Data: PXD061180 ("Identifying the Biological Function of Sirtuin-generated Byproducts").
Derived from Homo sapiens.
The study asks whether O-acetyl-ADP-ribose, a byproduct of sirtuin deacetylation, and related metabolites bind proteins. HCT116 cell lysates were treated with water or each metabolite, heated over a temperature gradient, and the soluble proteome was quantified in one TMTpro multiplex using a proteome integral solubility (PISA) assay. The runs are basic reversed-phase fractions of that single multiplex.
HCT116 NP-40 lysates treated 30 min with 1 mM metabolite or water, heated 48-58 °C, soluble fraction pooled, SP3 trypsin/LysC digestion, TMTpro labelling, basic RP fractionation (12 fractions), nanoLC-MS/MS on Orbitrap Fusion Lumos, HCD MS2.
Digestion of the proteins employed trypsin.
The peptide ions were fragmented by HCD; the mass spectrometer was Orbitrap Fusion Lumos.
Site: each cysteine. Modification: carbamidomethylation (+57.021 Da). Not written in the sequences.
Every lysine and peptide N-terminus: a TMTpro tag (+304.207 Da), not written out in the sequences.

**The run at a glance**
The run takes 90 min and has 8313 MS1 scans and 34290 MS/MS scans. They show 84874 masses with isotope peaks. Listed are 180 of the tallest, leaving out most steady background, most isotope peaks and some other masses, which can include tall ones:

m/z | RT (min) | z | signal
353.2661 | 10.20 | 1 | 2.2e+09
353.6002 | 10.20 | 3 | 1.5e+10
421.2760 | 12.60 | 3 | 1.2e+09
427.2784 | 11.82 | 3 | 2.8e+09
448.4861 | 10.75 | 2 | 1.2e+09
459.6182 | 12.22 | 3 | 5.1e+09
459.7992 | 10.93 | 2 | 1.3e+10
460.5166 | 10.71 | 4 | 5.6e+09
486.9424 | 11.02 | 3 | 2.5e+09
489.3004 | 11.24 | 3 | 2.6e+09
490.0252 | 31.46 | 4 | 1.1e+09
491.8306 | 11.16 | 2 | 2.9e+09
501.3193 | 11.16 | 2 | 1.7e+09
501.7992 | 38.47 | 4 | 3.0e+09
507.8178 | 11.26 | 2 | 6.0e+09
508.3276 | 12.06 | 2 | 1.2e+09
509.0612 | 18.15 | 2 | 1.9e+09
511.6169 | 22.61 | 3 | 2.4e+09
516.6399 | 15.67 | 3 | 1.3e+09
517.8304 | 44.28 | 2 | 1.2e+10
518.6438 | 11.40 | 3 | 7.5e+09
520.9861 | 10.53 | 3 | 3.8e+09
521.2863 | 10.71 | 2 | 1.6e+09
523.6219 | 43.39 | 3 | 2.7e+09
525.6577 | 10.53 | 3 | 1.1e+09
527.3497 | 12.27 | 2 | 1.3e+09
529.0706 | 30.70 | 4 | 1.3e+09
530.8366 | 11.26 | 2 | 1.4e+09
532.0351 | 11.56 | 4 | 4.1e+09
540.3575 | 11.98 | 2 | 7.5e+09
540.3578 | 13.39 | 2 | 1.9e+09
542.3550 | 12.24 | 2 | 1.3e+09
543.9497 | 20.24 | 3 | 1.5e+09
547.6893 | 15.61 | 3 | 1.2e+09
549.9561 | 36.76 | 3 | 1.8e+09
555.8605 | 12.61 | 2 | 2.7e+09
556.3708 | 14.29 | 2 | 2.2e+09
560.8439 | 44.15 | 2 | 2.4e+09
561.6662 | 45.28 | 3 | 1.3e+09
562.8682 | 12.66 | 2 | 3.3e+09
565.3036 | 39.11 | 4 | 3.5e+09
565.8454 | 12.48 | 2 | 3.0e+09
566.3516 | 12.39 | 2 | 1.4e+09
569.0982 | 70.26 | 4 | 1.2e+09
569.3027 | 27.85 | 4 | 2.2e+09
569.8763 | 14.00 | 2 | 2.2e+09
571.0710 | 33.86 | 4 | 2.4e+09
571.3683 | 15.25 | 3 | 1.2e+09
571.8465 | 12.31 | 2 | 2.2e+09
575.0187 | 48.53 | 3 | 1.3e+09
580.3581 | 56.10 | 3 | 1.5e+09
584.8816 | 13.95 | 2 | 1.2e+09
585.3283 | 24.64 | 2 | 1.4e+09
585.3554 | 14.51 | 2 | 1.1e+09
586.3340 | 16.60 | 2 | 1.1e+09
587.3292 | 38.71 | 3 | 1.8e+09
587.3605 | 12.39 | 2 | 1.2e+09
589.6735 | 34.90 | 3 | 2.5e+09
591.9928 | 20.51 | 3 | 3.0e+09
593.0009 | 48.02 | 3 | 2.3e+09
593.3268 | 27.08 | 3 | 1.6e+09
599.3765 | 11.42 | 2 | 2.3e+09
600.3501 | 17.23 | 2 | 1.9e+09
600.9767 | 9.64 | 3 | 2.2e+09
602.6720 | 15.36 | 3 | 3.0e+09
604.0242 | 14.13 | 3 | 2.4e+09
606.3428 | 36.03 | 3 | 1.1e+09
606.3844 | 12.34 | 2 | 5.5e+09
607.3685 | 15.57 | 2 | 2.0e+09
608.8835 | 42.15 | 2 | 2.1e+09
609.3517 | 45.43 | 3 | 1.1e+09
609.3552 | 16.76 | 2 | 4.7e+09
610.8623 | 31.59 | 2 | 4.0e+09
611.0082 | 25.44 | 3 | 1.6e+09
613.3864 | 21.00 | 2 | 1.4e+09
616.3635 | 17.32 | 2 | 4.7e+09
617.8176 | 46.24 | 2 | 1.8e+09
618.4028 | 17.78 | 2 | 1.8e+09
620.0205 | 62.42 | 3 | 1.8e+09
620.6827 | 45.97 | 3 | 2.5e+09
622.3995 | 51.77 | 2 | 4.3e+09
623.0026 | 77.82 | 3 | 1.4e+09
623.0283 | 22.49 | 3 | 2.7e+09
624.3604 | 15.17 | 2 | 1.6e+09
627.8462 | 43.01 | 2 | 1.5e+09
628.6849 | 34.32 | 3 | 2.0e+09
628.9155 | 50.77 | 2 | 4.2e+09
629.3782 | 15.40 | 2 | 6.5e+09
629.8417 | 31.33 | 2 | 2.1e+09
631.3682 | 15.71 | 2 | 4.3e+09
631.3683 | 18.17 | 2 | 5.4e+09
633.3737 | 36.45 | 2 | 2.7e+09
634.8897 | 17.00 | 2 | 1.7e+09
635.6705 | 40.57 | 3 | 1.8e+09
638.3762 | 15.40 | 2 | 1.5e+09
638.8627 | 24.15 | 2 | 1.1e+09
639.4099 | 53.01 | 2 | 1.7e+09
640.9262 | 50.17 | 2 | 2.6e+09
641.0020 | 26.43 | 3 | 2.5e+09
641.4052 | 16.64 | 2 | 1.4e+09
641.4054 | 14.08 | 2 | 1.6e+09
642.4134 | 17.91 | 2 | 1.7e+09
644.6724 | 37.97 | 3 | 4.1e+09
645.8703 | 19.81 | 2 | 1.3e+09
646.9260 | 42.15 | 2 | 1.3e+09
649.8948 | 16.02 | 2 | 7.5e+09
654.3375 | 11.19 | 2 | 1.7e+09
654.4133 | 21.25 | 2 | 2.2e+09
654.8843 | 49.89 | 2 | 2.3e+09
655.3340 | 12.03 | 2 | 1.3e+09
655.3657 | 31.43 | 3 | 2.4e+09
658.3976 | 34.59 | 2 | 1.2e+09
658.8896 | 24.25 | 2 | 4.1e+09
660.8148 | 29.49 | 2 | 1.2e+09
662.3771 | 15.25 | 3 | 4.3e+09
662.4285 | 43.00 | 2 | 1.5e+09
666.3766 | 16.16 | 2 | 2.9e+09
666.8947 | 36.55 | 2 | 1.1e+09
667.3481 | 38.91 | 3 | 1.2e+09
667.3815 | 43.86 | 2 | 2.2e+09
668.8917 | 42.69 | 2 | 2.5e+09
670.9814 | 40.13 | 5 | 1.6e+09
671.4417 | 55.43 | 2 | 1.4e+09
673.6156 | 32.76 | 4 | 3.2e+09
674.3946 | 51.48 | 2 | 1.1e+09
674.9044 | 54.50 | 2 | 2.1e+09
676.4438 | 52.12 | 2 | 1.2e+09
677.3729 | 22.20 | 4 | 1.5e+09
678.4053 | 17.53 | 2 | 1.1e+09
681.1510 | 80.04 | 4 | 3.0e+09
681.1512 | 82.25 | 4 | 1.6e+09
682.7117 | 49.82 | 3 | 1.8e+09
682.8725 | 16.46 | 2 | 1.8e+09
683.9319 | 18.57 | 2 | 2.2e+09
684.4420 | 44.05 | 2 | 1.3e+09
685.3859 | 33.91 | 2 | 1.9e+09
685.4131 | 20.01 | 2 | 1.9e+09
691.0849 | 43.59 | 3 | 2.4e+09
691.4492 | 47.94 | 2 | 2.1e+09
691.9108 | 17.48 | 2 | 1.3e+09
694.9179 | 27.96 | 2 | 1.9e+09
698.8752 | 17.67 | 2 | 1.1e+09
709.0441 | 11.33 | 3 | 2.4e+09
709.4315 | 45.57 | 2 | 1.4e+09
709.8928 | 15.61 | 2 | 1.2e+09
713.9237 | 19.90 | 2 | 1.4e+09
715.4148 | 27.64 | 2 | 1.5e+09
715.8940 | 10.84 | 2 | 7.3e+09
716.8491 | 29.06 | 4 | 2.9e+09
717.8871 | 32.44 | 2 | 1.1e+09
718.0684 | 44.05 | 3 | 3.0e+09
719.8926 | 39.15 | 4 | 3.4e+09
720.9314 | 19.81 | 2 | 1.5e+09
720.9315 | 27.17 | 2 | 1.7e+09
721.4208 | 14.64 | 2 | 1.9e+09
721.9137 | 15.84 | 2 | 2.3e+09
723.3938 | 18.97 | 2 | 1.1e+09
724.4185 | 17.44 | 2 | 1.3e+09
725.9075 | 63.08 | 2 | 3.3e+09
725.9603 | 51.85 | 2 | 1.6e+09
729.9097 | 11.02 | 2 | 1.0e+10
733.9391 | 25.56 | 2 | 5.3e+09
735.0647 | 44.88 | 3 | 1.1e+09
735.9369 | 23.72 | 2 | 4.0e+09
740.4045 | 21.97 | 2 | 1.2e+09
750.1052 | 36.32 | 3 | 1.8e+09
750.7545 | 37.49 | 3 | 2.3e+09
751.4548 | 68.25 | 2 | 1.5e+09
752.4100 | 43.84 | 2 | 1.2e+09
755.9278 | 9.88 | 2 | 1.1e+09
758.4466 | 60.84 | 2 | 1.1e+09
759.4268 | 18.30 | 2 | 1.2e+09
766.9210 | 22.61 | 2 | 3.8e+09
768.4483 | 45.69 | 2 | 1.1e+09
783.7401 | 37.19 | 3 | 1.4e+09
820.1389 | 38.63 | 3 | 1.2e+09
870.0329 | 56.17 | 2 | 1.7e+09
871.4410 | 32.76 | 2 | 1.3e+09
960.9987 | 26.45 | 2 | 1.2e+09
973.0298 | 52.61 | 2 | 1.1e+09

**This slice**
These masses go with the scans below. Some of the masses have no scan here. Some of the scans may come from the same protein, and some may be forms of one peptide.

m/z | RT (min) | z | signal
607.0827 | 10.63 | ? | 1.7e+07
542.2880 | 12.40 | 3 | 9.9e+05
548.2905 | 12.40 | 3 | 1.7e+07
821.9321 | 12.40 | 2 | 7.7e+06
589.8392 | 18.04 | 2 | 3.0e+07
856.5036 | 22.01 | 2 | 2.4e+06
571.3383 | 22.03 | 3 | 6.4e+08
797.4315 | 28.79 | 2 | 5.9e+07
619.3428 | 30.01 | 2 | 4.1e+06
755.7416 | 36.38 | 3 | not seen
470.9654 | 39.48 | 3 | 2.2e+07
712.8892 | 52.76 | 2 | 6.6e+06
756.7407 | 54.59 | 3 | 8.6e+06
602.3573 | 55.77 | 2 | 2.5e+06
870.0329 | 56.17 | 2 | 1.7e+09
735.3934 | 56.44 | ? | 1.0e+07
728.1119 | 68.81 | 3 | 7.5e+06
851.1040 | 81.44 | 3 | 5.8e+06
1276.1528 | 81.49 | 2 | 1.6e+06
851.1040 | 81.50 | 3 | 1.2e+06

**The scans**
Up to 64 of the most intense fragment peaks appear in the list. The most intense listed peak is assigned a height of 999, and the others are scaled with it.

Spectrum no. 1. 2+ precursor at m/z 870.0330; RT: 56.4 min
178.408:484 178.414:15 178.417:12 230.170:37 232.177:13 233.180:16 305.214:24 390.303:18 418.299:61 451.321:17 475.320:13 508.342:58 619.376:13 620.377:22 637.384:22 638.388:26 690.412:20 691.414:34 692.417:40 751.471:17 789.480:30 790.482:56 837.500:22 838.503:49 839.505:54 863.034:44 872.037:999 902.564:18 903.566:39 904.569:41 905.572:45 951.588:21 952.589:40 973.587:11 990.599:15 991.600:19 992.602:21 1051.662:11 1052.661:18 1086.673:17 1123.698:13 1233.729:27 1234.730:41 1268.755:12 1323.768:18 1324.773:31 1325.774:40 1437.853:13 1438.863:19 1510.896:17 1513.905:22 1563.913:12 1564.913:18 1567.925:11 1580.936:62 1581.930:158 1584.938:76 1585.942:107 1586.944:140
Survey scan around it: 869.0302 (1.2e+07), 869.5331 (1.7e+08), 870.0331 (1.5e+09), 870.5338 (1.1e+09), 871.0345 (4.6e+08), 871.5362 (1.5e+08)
Peak identities: no ion series assigned
Suggested sequence: not identified

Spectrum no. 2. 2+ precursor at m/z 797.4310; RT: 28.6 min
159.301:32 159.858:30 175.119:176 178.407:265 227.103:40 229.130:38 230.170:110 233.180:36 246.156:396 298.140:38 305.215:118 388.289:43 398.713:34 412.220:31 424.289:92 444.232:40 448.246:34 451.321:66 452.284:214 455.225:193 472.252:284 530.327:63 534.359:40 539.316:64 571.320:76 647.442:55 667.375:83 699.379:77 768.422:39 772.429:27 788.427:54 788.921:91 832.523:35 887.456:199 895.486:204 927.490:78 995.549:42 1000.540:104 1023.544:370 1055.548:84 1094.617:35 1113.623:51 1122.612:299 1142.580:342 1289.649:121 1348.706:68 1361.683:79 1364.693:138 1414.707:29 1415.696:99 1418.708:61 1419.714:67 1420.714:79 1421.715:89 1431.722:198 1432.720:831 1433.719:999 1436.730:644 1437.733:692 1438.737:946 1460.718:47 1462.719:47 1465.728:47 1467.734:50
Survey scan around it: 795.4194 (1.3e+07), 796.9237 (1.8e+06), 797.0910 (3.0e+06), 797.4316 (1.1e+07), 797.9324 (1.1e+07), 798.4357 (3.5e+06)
Peak identities:
m/z 175.119: y1
m/z 246.156: y2
m/z 472.252: y4
m/z 571.320: y5
m/z 699.379: y6
m/z 927.490: y8
m/z 1055.548: y9
m/z 1142.580: y10
m/z 452.284: b1
m/z 539.316: b2
m/z 667.375: b3
m/z 895.486: b5
m/z 1023.544: b6
m/z 1122.612: b7
m/z 1348.706: b9
m/z 229.130: y2-NH3
m/z 455.225: y4-NH3
m/z 424.289: a1
m/z 995.549: a6
m/z 1094.617: a7
m/z 788.427: p-H2O^2
m/z 788.921: p-NH3^2
m/z 298.140: internal PEA
m/z 305.215: whole tag
Suggested sequence: FSQEVQVPEAR
Certainty: confident, 99%

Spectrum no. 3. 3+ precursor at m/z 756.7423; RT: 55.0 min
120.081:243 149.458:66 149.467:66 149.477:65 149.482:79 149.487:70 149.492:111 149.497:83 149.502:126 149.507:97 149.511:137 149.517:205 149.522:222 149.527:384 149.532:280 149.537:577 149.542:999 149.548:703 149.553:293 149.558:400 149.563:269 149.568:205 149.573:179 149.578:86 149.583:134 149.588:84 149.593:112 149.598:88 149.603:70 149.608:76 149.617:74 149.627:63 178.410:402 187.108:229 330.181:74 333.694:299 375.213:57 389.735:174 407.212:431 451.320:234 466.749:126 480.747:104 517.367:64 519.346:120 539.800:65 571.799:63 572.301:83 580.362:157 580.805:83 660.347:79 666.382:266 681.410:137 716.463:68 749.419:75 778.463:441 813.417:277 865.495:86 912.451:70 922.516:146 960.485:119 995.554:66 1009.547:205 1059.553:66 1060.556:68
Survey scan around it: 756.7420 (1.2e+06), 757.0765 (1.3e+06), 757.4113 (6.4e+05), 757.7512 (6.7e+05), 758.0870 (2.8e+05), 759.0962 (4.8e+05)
Peak identities:
m/z 451.320: y1
m/z 580.362: y2
m/z 681.410: y3
m/z 778.463: y4
m/z 389.735: y4^2
m/z 865.495: y5
m/z 922.516: y6
m/z 1009.547: y7
m/z 519.346: b2
m/z 666.382: b3
m/z 813.417: b4
m/z 960.485: b5
m/z 1059.553: b6
m/z 749.419: b4-CH4SO
m/z 995.554: b6-CH4SO
m/z 120.081: immonium F
m/z 1060.556: b6 iso1
Suggested sequence: TLM(ox)M(ox)FVTVSGSPTEK
Certainty: confident, 99%

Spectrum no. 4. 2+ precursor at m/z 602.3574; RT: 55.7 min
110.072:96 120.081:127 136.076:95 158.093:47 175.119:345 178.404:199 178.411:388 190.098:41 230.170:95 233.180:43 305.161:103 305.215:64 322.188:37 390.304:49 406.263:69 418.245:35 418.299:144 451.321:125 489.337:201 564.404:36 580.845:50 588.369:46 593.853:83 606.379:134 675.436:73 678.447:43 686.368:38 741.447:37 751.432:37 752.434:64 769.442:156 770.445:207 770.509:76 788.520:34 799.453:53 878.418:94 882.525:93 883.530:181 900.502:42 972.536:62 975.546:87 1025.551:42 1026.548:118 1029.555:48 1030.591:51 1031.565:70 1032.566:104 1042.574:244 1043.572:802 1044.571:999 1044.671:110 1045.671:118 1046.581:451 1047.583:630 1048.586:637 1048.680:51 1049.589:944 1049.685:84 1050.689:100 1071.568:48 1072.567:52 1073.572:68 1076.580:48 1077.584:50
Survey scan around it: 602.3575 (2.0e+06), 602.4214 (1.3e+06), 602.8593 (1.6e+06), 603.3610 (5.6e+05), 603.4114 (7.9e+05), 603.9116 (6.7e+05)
Peak identities:
m/z 175.119: y1
m/z 322.188: y2
m/z 406.263: b1
m/z 606.379: b3
m/z 769.442: b4
m/z 882.525: b5
m/z 158.093: y1-NH3
m/z 305.161: y2-NH3
m/z 418.245: y3-NH3
m/z 588.369: b3-H2O
m/z 751.432: b4-H2O
m/z 741.447: a4
m/z 120.081: immonium F
m/z 136.076: immonium Y
m/z 305.215: whole tag
Suggested sequence: TLSYLFR
Certainty: leaning, 80%
Close rivals: anything else (doubtful, 20%)

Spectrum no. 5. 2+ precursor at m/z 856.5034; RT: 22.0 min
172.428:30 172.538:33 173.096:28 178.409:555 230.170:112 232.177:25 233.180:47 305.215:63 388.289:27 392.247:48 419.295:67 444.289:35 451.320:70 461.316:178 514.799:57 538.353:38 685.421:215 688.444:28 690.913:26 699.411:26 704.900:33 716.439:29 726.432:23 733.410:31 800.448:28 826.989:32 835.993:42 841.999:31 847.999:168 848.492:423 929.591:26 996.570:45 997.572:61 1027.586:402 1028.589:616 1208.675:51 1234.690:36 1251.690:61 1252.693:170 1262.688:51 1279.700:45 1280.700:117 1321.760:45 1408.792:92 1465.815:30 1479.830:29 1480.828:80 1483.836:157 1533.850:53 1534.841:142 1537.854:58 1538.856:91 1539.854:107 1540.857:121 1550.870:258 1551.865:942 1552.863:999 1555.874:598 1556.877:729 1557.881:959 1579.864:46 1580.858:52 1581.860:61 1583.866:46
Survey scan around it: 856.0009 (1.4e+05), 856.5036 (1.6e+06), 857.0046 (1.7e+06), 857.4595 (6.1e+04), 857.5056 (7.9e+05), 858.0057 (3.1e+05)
Peak identities:
m/z 451.320: y1
m/z 538.353: y2
m/z 685.421: y3
m/z 800.448: y4
m/z 996.570: y6
m/z 1251.690: y9
m/z 461.316: b1
m/z 716.439: b4
m/z 1027.586: b7
m/z 699.411: b4-NH3
m/z 688.444: a4
m/z 847.999: p-NH3^2
m/z 305.215: whole tag
Suggested sequence: RPSAPVDFSK
Certainty: fairly confident, 90%

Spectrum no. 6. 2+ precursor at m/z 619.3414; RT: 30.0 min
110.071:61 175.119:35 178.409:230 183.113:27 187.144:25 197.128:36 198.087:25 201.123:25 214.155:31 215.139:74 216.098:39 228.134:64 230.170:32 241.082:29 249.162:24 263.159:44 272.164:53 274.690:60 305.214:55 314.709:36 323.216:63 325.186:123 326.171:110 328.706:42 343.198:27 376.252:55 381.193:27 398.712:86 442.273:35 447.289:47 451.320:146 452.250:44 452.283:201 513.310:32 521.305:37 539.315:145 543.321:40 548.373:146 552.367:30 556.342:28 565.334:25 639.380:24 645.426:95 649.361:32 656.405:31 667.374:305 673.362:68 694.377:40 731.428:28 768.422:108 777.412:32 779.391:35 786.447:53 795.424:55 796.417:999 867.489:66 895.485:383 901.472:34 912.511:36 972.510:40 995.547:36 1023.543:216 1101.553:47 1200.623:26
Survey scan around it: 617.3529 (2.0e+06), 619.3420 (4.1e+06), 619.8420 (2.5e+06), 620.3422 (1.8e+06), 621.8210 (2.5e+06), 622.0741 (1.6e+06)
Relative to scan 2, the neutral mass is about 356.18 Da lighter. Shared peaks include that scan's b1, b2, b3, b5 and b6. Shifted by that mass: that scan's y5 to 215.139 (y2 here), y6 to 343.198 (y3 here).
Peak identities:
m/z 215.139: y2
m/z 343.198: y3
m/z 452.283: b1
m/z 539.315: b2
m/z 667.374: b3
m/z 796.417: b4
m/z 895.485: b5
m/z 1023.543: b6
m/z 197.128: y2-H2O
m/z 325.186: y3-H2O
m/z 326.171: y3-NH3
m/z 521.305: b2-H2O
m/z 649.361: b3-H2O
m/z 779.391: b4-NH3
m/z 639.380: a3
m/z 768.422: a4
m/z 867.489: a5
m/z 995.547: a6
m/z 198.087: internal SQ-H2O
m/z 216.098: internal SQ
m/z 228.134: internal VQ
m/z 305.214: whole tag
Suggested sequence: FSQEVQVP
Certainty: confident, 99%

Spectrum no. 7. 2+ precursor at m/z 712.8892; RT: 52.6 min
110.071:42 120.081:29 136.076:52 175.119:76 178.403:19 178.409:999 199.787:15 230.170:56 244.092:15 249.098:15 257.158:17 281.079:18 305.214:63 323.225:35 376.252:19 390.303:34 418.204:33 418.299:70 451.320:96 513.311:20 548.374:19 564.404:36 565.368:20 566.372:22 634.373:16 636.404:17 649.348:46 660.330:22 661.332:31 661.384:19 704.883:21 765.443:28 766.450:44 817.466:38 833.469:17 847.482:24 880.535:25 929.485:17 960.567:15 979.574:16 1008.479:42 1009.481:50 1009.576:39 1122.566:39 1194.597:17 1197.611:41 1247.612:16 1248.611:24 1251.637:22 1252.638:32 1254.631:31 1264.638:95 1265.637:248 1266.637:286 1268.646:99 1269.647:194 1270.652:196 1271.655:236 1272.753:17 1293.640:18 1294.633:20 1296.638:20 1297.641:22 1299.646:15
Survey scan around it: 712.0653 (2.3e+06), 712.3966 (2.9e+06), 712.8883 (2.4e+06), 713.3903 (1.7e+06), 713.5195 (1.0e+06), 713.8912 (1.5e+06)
Peak identities:
m/z 175.119: y1
m/z 418.204: y3
m/z 660.330: y5
m/z 418.299: b1
m/z 565.368: b2
m/z 636.404: b3
m/z 765.443: b4
m/z 390.303: a1
m/z 120.081: immonium F
m/z 305.214: whole tag
Suggested sequence: LFAELENER
Certainty: fairly confident, 90%

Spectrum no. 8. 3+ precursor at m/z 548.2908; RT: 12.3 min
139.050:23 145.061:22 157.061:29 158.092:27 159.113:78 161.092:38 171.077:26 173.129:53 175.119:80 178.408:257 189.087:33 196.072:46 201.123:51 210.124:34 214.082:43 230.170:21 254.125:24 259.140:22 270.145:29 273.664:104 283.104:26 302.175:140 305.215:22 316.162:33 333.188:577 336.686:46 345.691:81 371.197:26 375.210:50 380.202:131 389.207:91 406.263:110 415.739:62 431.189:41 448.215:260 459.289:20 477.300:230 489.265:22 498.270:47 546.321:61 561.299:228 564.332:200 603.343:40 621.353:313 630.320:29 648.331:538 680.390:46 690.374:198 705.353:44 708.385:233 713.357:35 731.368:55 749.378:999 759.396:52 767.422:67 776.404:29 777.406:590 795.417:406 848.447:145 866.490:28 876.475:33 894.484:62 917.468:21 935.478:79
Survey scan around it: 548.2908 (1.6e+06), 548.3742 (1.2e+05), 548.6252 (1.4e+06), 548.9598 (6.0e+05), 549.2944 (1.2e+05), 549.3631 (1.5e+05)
Peak identities:
m/z 175.119: y1
m/z 333.188: y3
m/z 448.215: y4
m/z 561.299: y5
m/z 648.331: y6
m/z 749.378: y7
m/z 848.447: y8
m/z 935.478: y9
m/z 406.263: b1
m/z 477.300: b2
m/z 564.332: b3
m/z 621.353: b4
m/z 708.385: b5
m/z 795.417: b6
m/z 894.484: b7
m/z 158.092: y1-NH3
m/z 259.140: y2-NH3
m/z 316.162: y3-NH3
m/z 431.189: y4-NH3
m/z 630.320: y6-H2O
m/z 731.368: y7-H2O
m/z 917.468: y9-H2O
m/z 459.289: b2-H2O
m/z 546.321: b3-H2O
m/z 603.343: b4-H2O
m/z 690.374: b5-H2O
m/z 777.406: b6-H2O
m/z 876.475: b7-H2O
m/z 680.390: a5
m/z 767.422: a6
m/z 866.490: a7
m/z 145.061: internal SG
m/z 161.092: internal TS-CO
m/z 171.077: internal TS-H2O
m/z 173.129: internal VT-CO
m/z 189.087: internal TS
m/z 201.123: internal VT
m/z 305.215: whole tag
Suggested sequence: TASGSSVTSLDGTR
Certainty: confident, 99%

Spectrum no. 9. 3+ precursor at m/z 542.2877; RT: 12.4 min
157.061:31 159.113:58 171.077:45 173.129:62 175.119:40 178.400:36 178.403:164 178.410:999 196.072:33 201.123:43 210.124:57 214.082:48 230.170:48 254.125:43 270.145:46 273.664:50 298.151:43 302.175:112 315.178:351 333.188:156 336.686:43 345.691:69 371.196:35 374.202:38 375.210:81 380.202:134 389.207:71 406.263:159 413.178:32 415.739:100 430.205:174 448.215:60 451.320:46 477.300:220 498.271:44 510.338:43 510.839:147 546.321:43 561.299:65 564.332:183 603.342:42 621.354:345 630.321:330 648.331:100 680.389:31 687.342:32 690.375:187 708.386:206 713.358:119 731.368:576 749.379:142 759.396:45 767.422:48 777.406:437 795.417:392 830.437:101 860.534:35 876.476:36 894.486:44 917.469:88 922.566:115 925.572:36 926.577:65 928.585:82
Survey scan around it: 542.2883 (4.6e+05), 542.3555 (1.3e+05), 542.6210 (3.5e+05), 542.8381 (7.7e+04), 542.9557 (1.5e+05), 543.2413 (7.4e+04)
Compared with scan 8, the neutral mass is about 18.01 Da lighter. Recurring here: scan 8's b1, b2, b3, b4, b5, b6, b7 and y1. Moved by the same mass: that scan's y3 to 315.178, y4 to 430.205, y6 to 630.321, y7 to 731.368, y8 to 830.437.
Peak identities:
m/z 175.119: y1
m/z 315.178: y3
m/z 430.205: y4
m/z 630.321: y6
m/z 731.368: y7
m/z 830.437: y8
m/z 917.469: y9
m/z 406.263: b1
m/z 477.300: b2
m/z 564.332: b3
m/z 621.354: b4
m/z 708.386: b5
m/z 795.417: b6
m/z 894.486: b7
m/z 298.151: y3-NH3
m/z 413.178: y4-NH3
m/z 713.358: y7-H2O
m/z 546.321: b3-H2O
m/z 603.342: b4-H2O
m/z 690.375: b5-H2O
m/z 777.406: b6-H2O
m/z 876.476: b7-H2O
m/z 680.389: a5
m/z 767.422: a6
m/z 173.129: internal VT-CO
m/z 201.123: internal VT
Suggested sequence: TASGSSVTSLDGT(-h2o)R
Certainty: tentative, 55%
Close rivals: TASGSSVTS(-h2o)LDGTR (doubtful, 15%); TASGSSVTSLD(-h2o)GTR (doubtful, 10%); TASGSSVT(-h2o)SLDGTR (doubtful, 5%)
The fragments leave the site open.

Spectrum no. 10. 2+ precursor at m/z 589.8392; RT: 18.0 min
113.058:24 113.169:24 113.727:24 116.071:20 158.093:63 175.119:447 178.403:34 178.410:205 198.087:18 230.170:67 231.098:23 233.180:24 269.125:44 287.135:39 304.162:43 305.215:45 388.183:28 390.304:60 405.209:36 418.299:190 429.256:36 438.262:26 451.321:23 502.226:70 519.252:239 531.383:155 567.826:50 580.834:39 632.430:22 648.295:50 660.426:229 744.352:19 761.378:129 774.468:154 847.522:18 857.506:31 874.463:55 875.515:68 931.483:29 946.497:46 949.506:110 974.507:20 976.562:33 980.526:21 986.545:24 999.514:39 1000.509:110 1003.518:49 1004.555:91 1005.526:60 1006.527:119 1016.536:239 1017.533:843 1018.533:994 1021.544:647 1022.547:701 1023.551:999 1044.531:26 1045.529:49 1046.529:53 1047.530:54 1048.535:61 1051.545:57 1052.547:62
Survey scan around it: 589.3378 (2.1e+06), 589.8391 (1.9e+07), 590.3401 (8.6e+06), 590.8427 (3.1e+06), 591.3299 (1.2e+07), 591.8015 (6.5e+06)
Peak identities:
m/z 175.119: y1
m/z 304.162: y2
m/z 405.209: y3
m/z 519.252: y4
m/z 648.295: y5
m/z 761.378: y6
m/z 418.299: b1
m/z 531.383: b2
m/z 660.426: b3
m/z 774.468: b4
m/z 875.515: b5
m/z 1004.555: b6
m/z 158.093: y1-NH3
m/z 287.135: y2-NH3
m/z 388.183: y3-NH3
m/z 502.226: y4-NH3
m/z 744.352: y6-NH3
m/z 857.506: b5-H2O
m/z 986.545: b6-H2O
m/z 390.304: a1
m/z 632.430: a3
m/z 847.522: a5
m/z 976.562: a6
m/z 580.834: p-H2O^2
m/z 305.215: whole tag
Suggested sequence: LLENTER
Certainty: fairly confident, 95%

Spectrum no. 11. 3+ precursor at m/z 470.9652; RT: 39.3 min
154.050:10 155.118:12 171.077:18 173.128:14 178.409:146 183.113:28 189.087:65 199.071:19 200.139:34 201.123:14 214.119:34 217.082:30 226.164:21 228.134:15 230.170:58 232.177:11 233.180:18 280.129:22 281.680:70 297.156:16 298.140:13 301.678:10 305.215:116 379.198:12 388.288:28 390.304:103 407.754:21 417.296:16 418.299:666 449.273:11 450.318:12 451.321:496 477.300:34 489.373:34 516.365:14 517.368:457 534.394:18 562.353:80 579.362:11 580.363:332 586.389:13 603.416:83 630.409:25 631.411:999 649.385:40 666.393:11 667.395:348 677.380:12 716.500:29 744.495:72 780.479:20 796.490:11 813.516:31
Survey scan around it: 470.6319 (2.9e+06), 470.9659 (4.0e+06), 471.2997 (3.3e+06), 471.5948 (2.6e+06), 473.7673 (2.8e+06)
Peak identities:
m/z 451.321: y1
m/z 226.164: y1^2
m/z 580.363: y2
m/z 667.395: y3
m/z 780.479: y4
m/z 631.411: b3
m/z 744.495: b4
m/z 562.353: y2-H2O
m/z 281.680: y2-H2O^2
m/z 649.385: y3-H2O
m/z 813.516: b5-H2O
m/z 603.416: a3
m/z 716.500: a4
m/z 173.128: internal LS-CO
m/z 183.113: internal LS-H2O
m/z 189.087: internal SE-CO
m/z 199.071: internal SE-H2O
m/z 201.123: internal LS
m/z 217.082: internal SE
m/z 305.215: whole tag
Suggested sequence: QVVLSEK
Certainty: fairly confident, 90%

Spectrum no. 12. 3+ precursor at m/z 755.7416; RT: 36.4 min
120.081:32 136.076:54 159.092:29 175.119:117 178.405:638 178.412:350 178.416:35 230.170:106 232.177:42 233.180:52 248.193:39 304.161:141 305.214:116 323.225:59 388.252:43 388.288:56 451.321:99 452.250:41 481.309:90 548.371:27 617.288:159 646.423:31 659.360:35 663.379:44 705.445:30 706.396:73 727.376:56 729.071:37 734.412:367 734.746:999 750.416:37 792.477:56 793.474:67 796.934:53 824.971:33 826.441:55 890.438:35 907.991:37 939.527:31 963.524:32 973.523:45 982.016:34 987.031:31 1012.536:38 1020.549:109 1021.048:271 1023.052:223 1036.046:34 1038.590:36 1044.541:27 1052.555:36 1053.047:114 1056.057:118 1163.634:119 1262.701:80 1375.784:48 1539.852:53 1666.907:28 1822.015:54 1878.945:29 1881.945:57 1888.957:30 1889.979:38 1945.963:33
Peak identities:
m/z 175.119: y1
m/z 304.161: y2
m/z 617.288: y5
m/z 1163.634: y7
m/z 1262.701: y8
m/z 1375.784: y9
m/z 1666.907: y11
m/z 452.250: b1
m/z 727.376: b3
m/z 890.438: b4
m/z 824.971: b8^2
m/z 663.379: b3-CH4SO
m/z 826.441: b4-CH4SO
m/z 939.527: b5-CH4SO
m/z 1038.590: b6-CH4SO
m/z 734.412: p-CH4SO^3
m/z 120.081: immonium F
m/z 136.076: immonium Y
m/z 305.214: whole tag
Suggested sequence: M(ox)FQYLVNKPSEER
Certainty: confident, 99%

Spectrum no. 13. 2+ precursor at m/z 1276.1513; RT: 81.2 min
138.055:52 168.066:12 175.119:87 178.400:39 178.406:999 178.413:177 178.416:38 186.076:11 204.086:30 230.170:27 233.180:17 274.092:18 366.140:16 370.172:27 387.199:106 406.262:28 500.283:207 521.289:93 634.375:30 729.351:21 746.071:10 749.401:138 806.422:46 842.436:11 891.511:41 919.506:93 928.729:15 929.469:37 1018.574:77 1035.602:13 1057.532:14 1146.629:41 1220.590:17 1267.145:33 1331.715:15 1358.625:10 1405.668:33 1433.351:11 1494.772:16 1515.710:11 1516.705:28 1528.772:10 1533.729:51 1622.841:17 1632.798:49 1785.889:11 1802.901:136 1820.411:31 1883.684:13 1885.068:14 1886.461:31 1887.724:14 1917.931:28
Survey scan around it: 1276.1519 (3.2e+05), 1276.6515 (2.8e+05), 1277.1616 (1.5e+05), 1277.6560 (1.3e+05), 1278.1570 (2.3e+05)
Peak identities:
m/z 175.119: y1
m/z 387.199: y3
m/z 500.283: y4
m/z 729.351: y6
m/z 842.436: y7
m/z 929.469: y8
m/z 1057.532: y9
m/z 1220.590: y10
m/z 1405.668: y12
m/z 1533.729: y13
m/z 1632.798: y14
m/z 1802.901: y16
m/z 1917.931: y17
m/z 406.262: b1
m/z 521.289: b2
m/z 634.375: b3
m/z 749.401: b4
m/z 806.422: b5
m/z 919.506: b6
m/z 1018.574: b7
m/z 1146.629: b8
m/z 1331.715: b10
m/z 1494.772: b11
m/z 1622.841: b12
m/z 370.172: y3-NH3
m/z 1515.710: y13-H2O
m/z 1516.705: y13-NH3
m/z 1785.889: y16-NH3
m/z 891.511: a6
m/z 1267.145: p-H2O^2
Suggested sequence: TDLDGLVQQGYQSLNDIPDR
Certainty: confident, 99%

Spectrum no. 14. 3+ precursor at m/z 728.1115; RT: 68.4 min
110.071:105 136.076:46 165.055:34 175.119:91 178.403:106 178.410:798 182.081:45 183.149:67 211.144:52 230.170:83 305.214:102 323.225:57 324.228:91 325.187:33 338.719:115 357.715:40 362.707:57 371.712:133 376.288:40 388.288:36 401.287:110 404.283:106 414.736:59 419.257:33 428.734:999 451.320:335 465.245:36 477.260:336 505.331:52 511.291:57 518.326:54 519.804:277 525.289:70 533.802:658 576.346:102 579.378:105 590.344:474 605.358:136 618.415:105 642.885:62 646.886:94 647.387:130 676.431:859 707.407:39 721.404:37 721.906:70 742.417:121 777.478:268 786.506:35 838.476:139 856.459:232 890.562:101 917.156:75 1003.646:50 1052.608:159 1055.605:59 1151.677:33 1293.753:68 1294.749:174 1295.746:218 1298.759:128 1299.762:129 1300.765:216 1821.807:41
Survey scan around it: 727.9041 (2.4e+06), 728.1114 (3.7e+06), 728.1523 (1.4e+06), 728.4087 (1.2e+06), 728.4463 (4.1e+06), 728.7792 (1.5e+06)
Peak identities:
m/z 451.320: y1
m/z 579.378: y2
m/z 676.431: y3
m/z 338.719: y3^2
m/z 777.478: y4
m/z 890.562: y5
m/z 1003.646: y6
m/z 419.257: b1
m/z 518.326: b2
m/z 605.358: b3
m/z 742.417: b4
m/z 371.712: b4^2
m/z 856.459: b5
m/z 428.734: b5^2
m/z 477.260: b6^2
m/z 533.802: b7^2
m/z 590.344: b8^2
m/z 646.886: b9^2
m/z 362.707: b4-H2O^2
m/z 525.289: b7-NH3^2
m/z 183.149: internal PL-CO
m/z 211.144: internal PL
m/z 324.228: internal PLL
m/z 325.187: internal NPL
m/z 110.071: immonium H
m/z 305.214: whole tag
m/z 647.387: b9^2 iso1
Suggested sequence: NVSHNPLLLLTPQK
Certainty: confident, 99%

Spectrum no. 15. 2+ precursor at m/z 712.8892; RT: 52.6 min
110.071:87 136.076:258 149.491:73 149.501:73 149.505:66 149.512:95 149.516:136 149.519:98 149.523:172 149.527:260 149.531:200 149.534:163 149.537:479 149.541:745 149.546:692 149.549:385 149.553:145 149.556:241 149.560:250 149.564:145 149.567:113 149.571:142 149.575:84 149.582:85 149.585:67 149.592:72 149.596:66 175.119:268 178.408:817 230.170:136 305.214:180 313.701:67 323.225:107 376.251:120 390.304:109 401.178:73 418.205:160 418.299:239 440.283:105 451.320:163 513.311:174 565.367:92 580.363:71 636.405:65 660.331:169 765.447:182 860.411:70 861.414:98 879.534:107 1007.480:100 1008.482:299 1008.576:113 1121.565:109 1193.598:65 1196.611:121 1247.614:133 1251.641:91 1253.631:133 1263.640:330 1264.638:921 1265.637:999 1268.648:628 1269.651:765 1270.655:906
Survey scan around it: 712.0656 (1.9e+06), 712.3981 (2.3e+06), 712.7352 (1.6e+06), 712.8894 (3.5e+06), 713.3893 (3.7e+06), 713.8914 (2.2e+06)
The same precursor as scan 7 and at about the same time. The peaks in common include that scan's b1, b2, b3, b4, y1, y3 and y5.
Peak identities:
m/z 175.119: y1
m/z 418.205: y3
m/z 660.331: y5
m/z 860.411: y7
m/z 1007.480: y8
m/z 418.299: b1
m/z 565.367: b2
m/z 636.405: b3
m/z 765.447: b4
m/z 401.178: y3-NH3
m/z 390.304: a1
m/z 305.214: whole tag
Suggested sequence: LFAELENER
Certainty: fairly confident, 90%

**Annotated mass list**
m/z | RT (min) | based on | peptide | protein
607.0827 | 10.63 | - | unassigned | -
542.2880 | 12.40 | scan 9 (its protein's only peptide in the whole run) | TASGSSVTSLDGT(-h2o)R (site uncertain) | NDRG1 (rests on one peptide)
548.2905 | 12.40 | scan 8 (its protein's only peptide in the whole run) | TASGSSVTSLDGTR | NDRG1 (rests on one peptide)
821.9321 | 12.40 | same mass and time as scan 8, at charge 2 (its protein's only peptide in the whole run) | TASGSSVTSLDGTR | NDRG1 (rests on one peptide)
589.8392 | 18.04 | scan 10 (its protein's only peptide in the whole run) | LLENTER | ZFAND3 (rests on one peptide)
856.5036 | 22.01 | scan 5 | RPSAPVDFSK | MESD
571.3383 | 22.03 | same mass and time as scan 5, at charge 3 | RPSAPVDFSK | MESD
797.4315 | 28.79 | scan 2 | FSQEVQVPEAR | RRM2B
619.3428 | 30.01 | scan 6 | FSQEVQVP | RRM2B
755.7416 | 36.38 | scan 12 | M(ox)FQYLVNKPSEER | RRM2B
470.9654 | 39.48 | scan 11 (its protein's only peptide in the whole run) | QVVLSEK | NME8 (rests on one peptide)
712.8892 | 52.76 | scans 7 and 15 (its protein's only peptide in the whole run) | LFAELENER | CFAP74 (rests on one peptide)
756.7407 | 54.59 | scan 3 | TLM(ox)M(ox)FVTVSGSPTEK | MESD
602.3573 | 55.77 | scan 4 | TLSYLFR (uncertain) | NDUFS8, if the peptide is right
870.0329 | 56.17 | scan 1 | unassigned | -
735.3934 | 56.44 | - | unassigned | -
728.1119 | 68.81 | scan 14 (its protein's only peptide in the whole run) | NVSHNPLLLLTPQK | PLA2G4A (rests on one peptide)
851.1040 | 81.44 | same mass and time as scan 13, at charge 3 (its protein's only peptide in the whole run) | TDLDGLVQQGYQSLNDIPDR | PROM1 (rests on one peptide)
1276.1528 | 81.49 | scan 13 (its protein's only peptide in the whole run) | TDLDGLVQQGYQSLNDIPDR | PROM1 (rests on one peptide)
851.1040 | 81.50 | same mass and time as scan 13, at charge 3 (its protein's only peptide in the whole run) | TDLDGLVQQGYQSLNDIPDR | PROM1 (rests on one peptide)

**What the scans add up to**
- Scans 2, 6 and 12: 3 peptides of Ribonucleoside-diphosphate reductase subunit M2 B (RRM2B, Q7LG56). These scans cover residues 111-121 and 238-250 of its 351 residues.
- Scans 3 and 5: 2 peptides of LRP chaperone MESD (MESD, Q14696). These scans cover residues 86-95 and 113-127 of its 234 residues.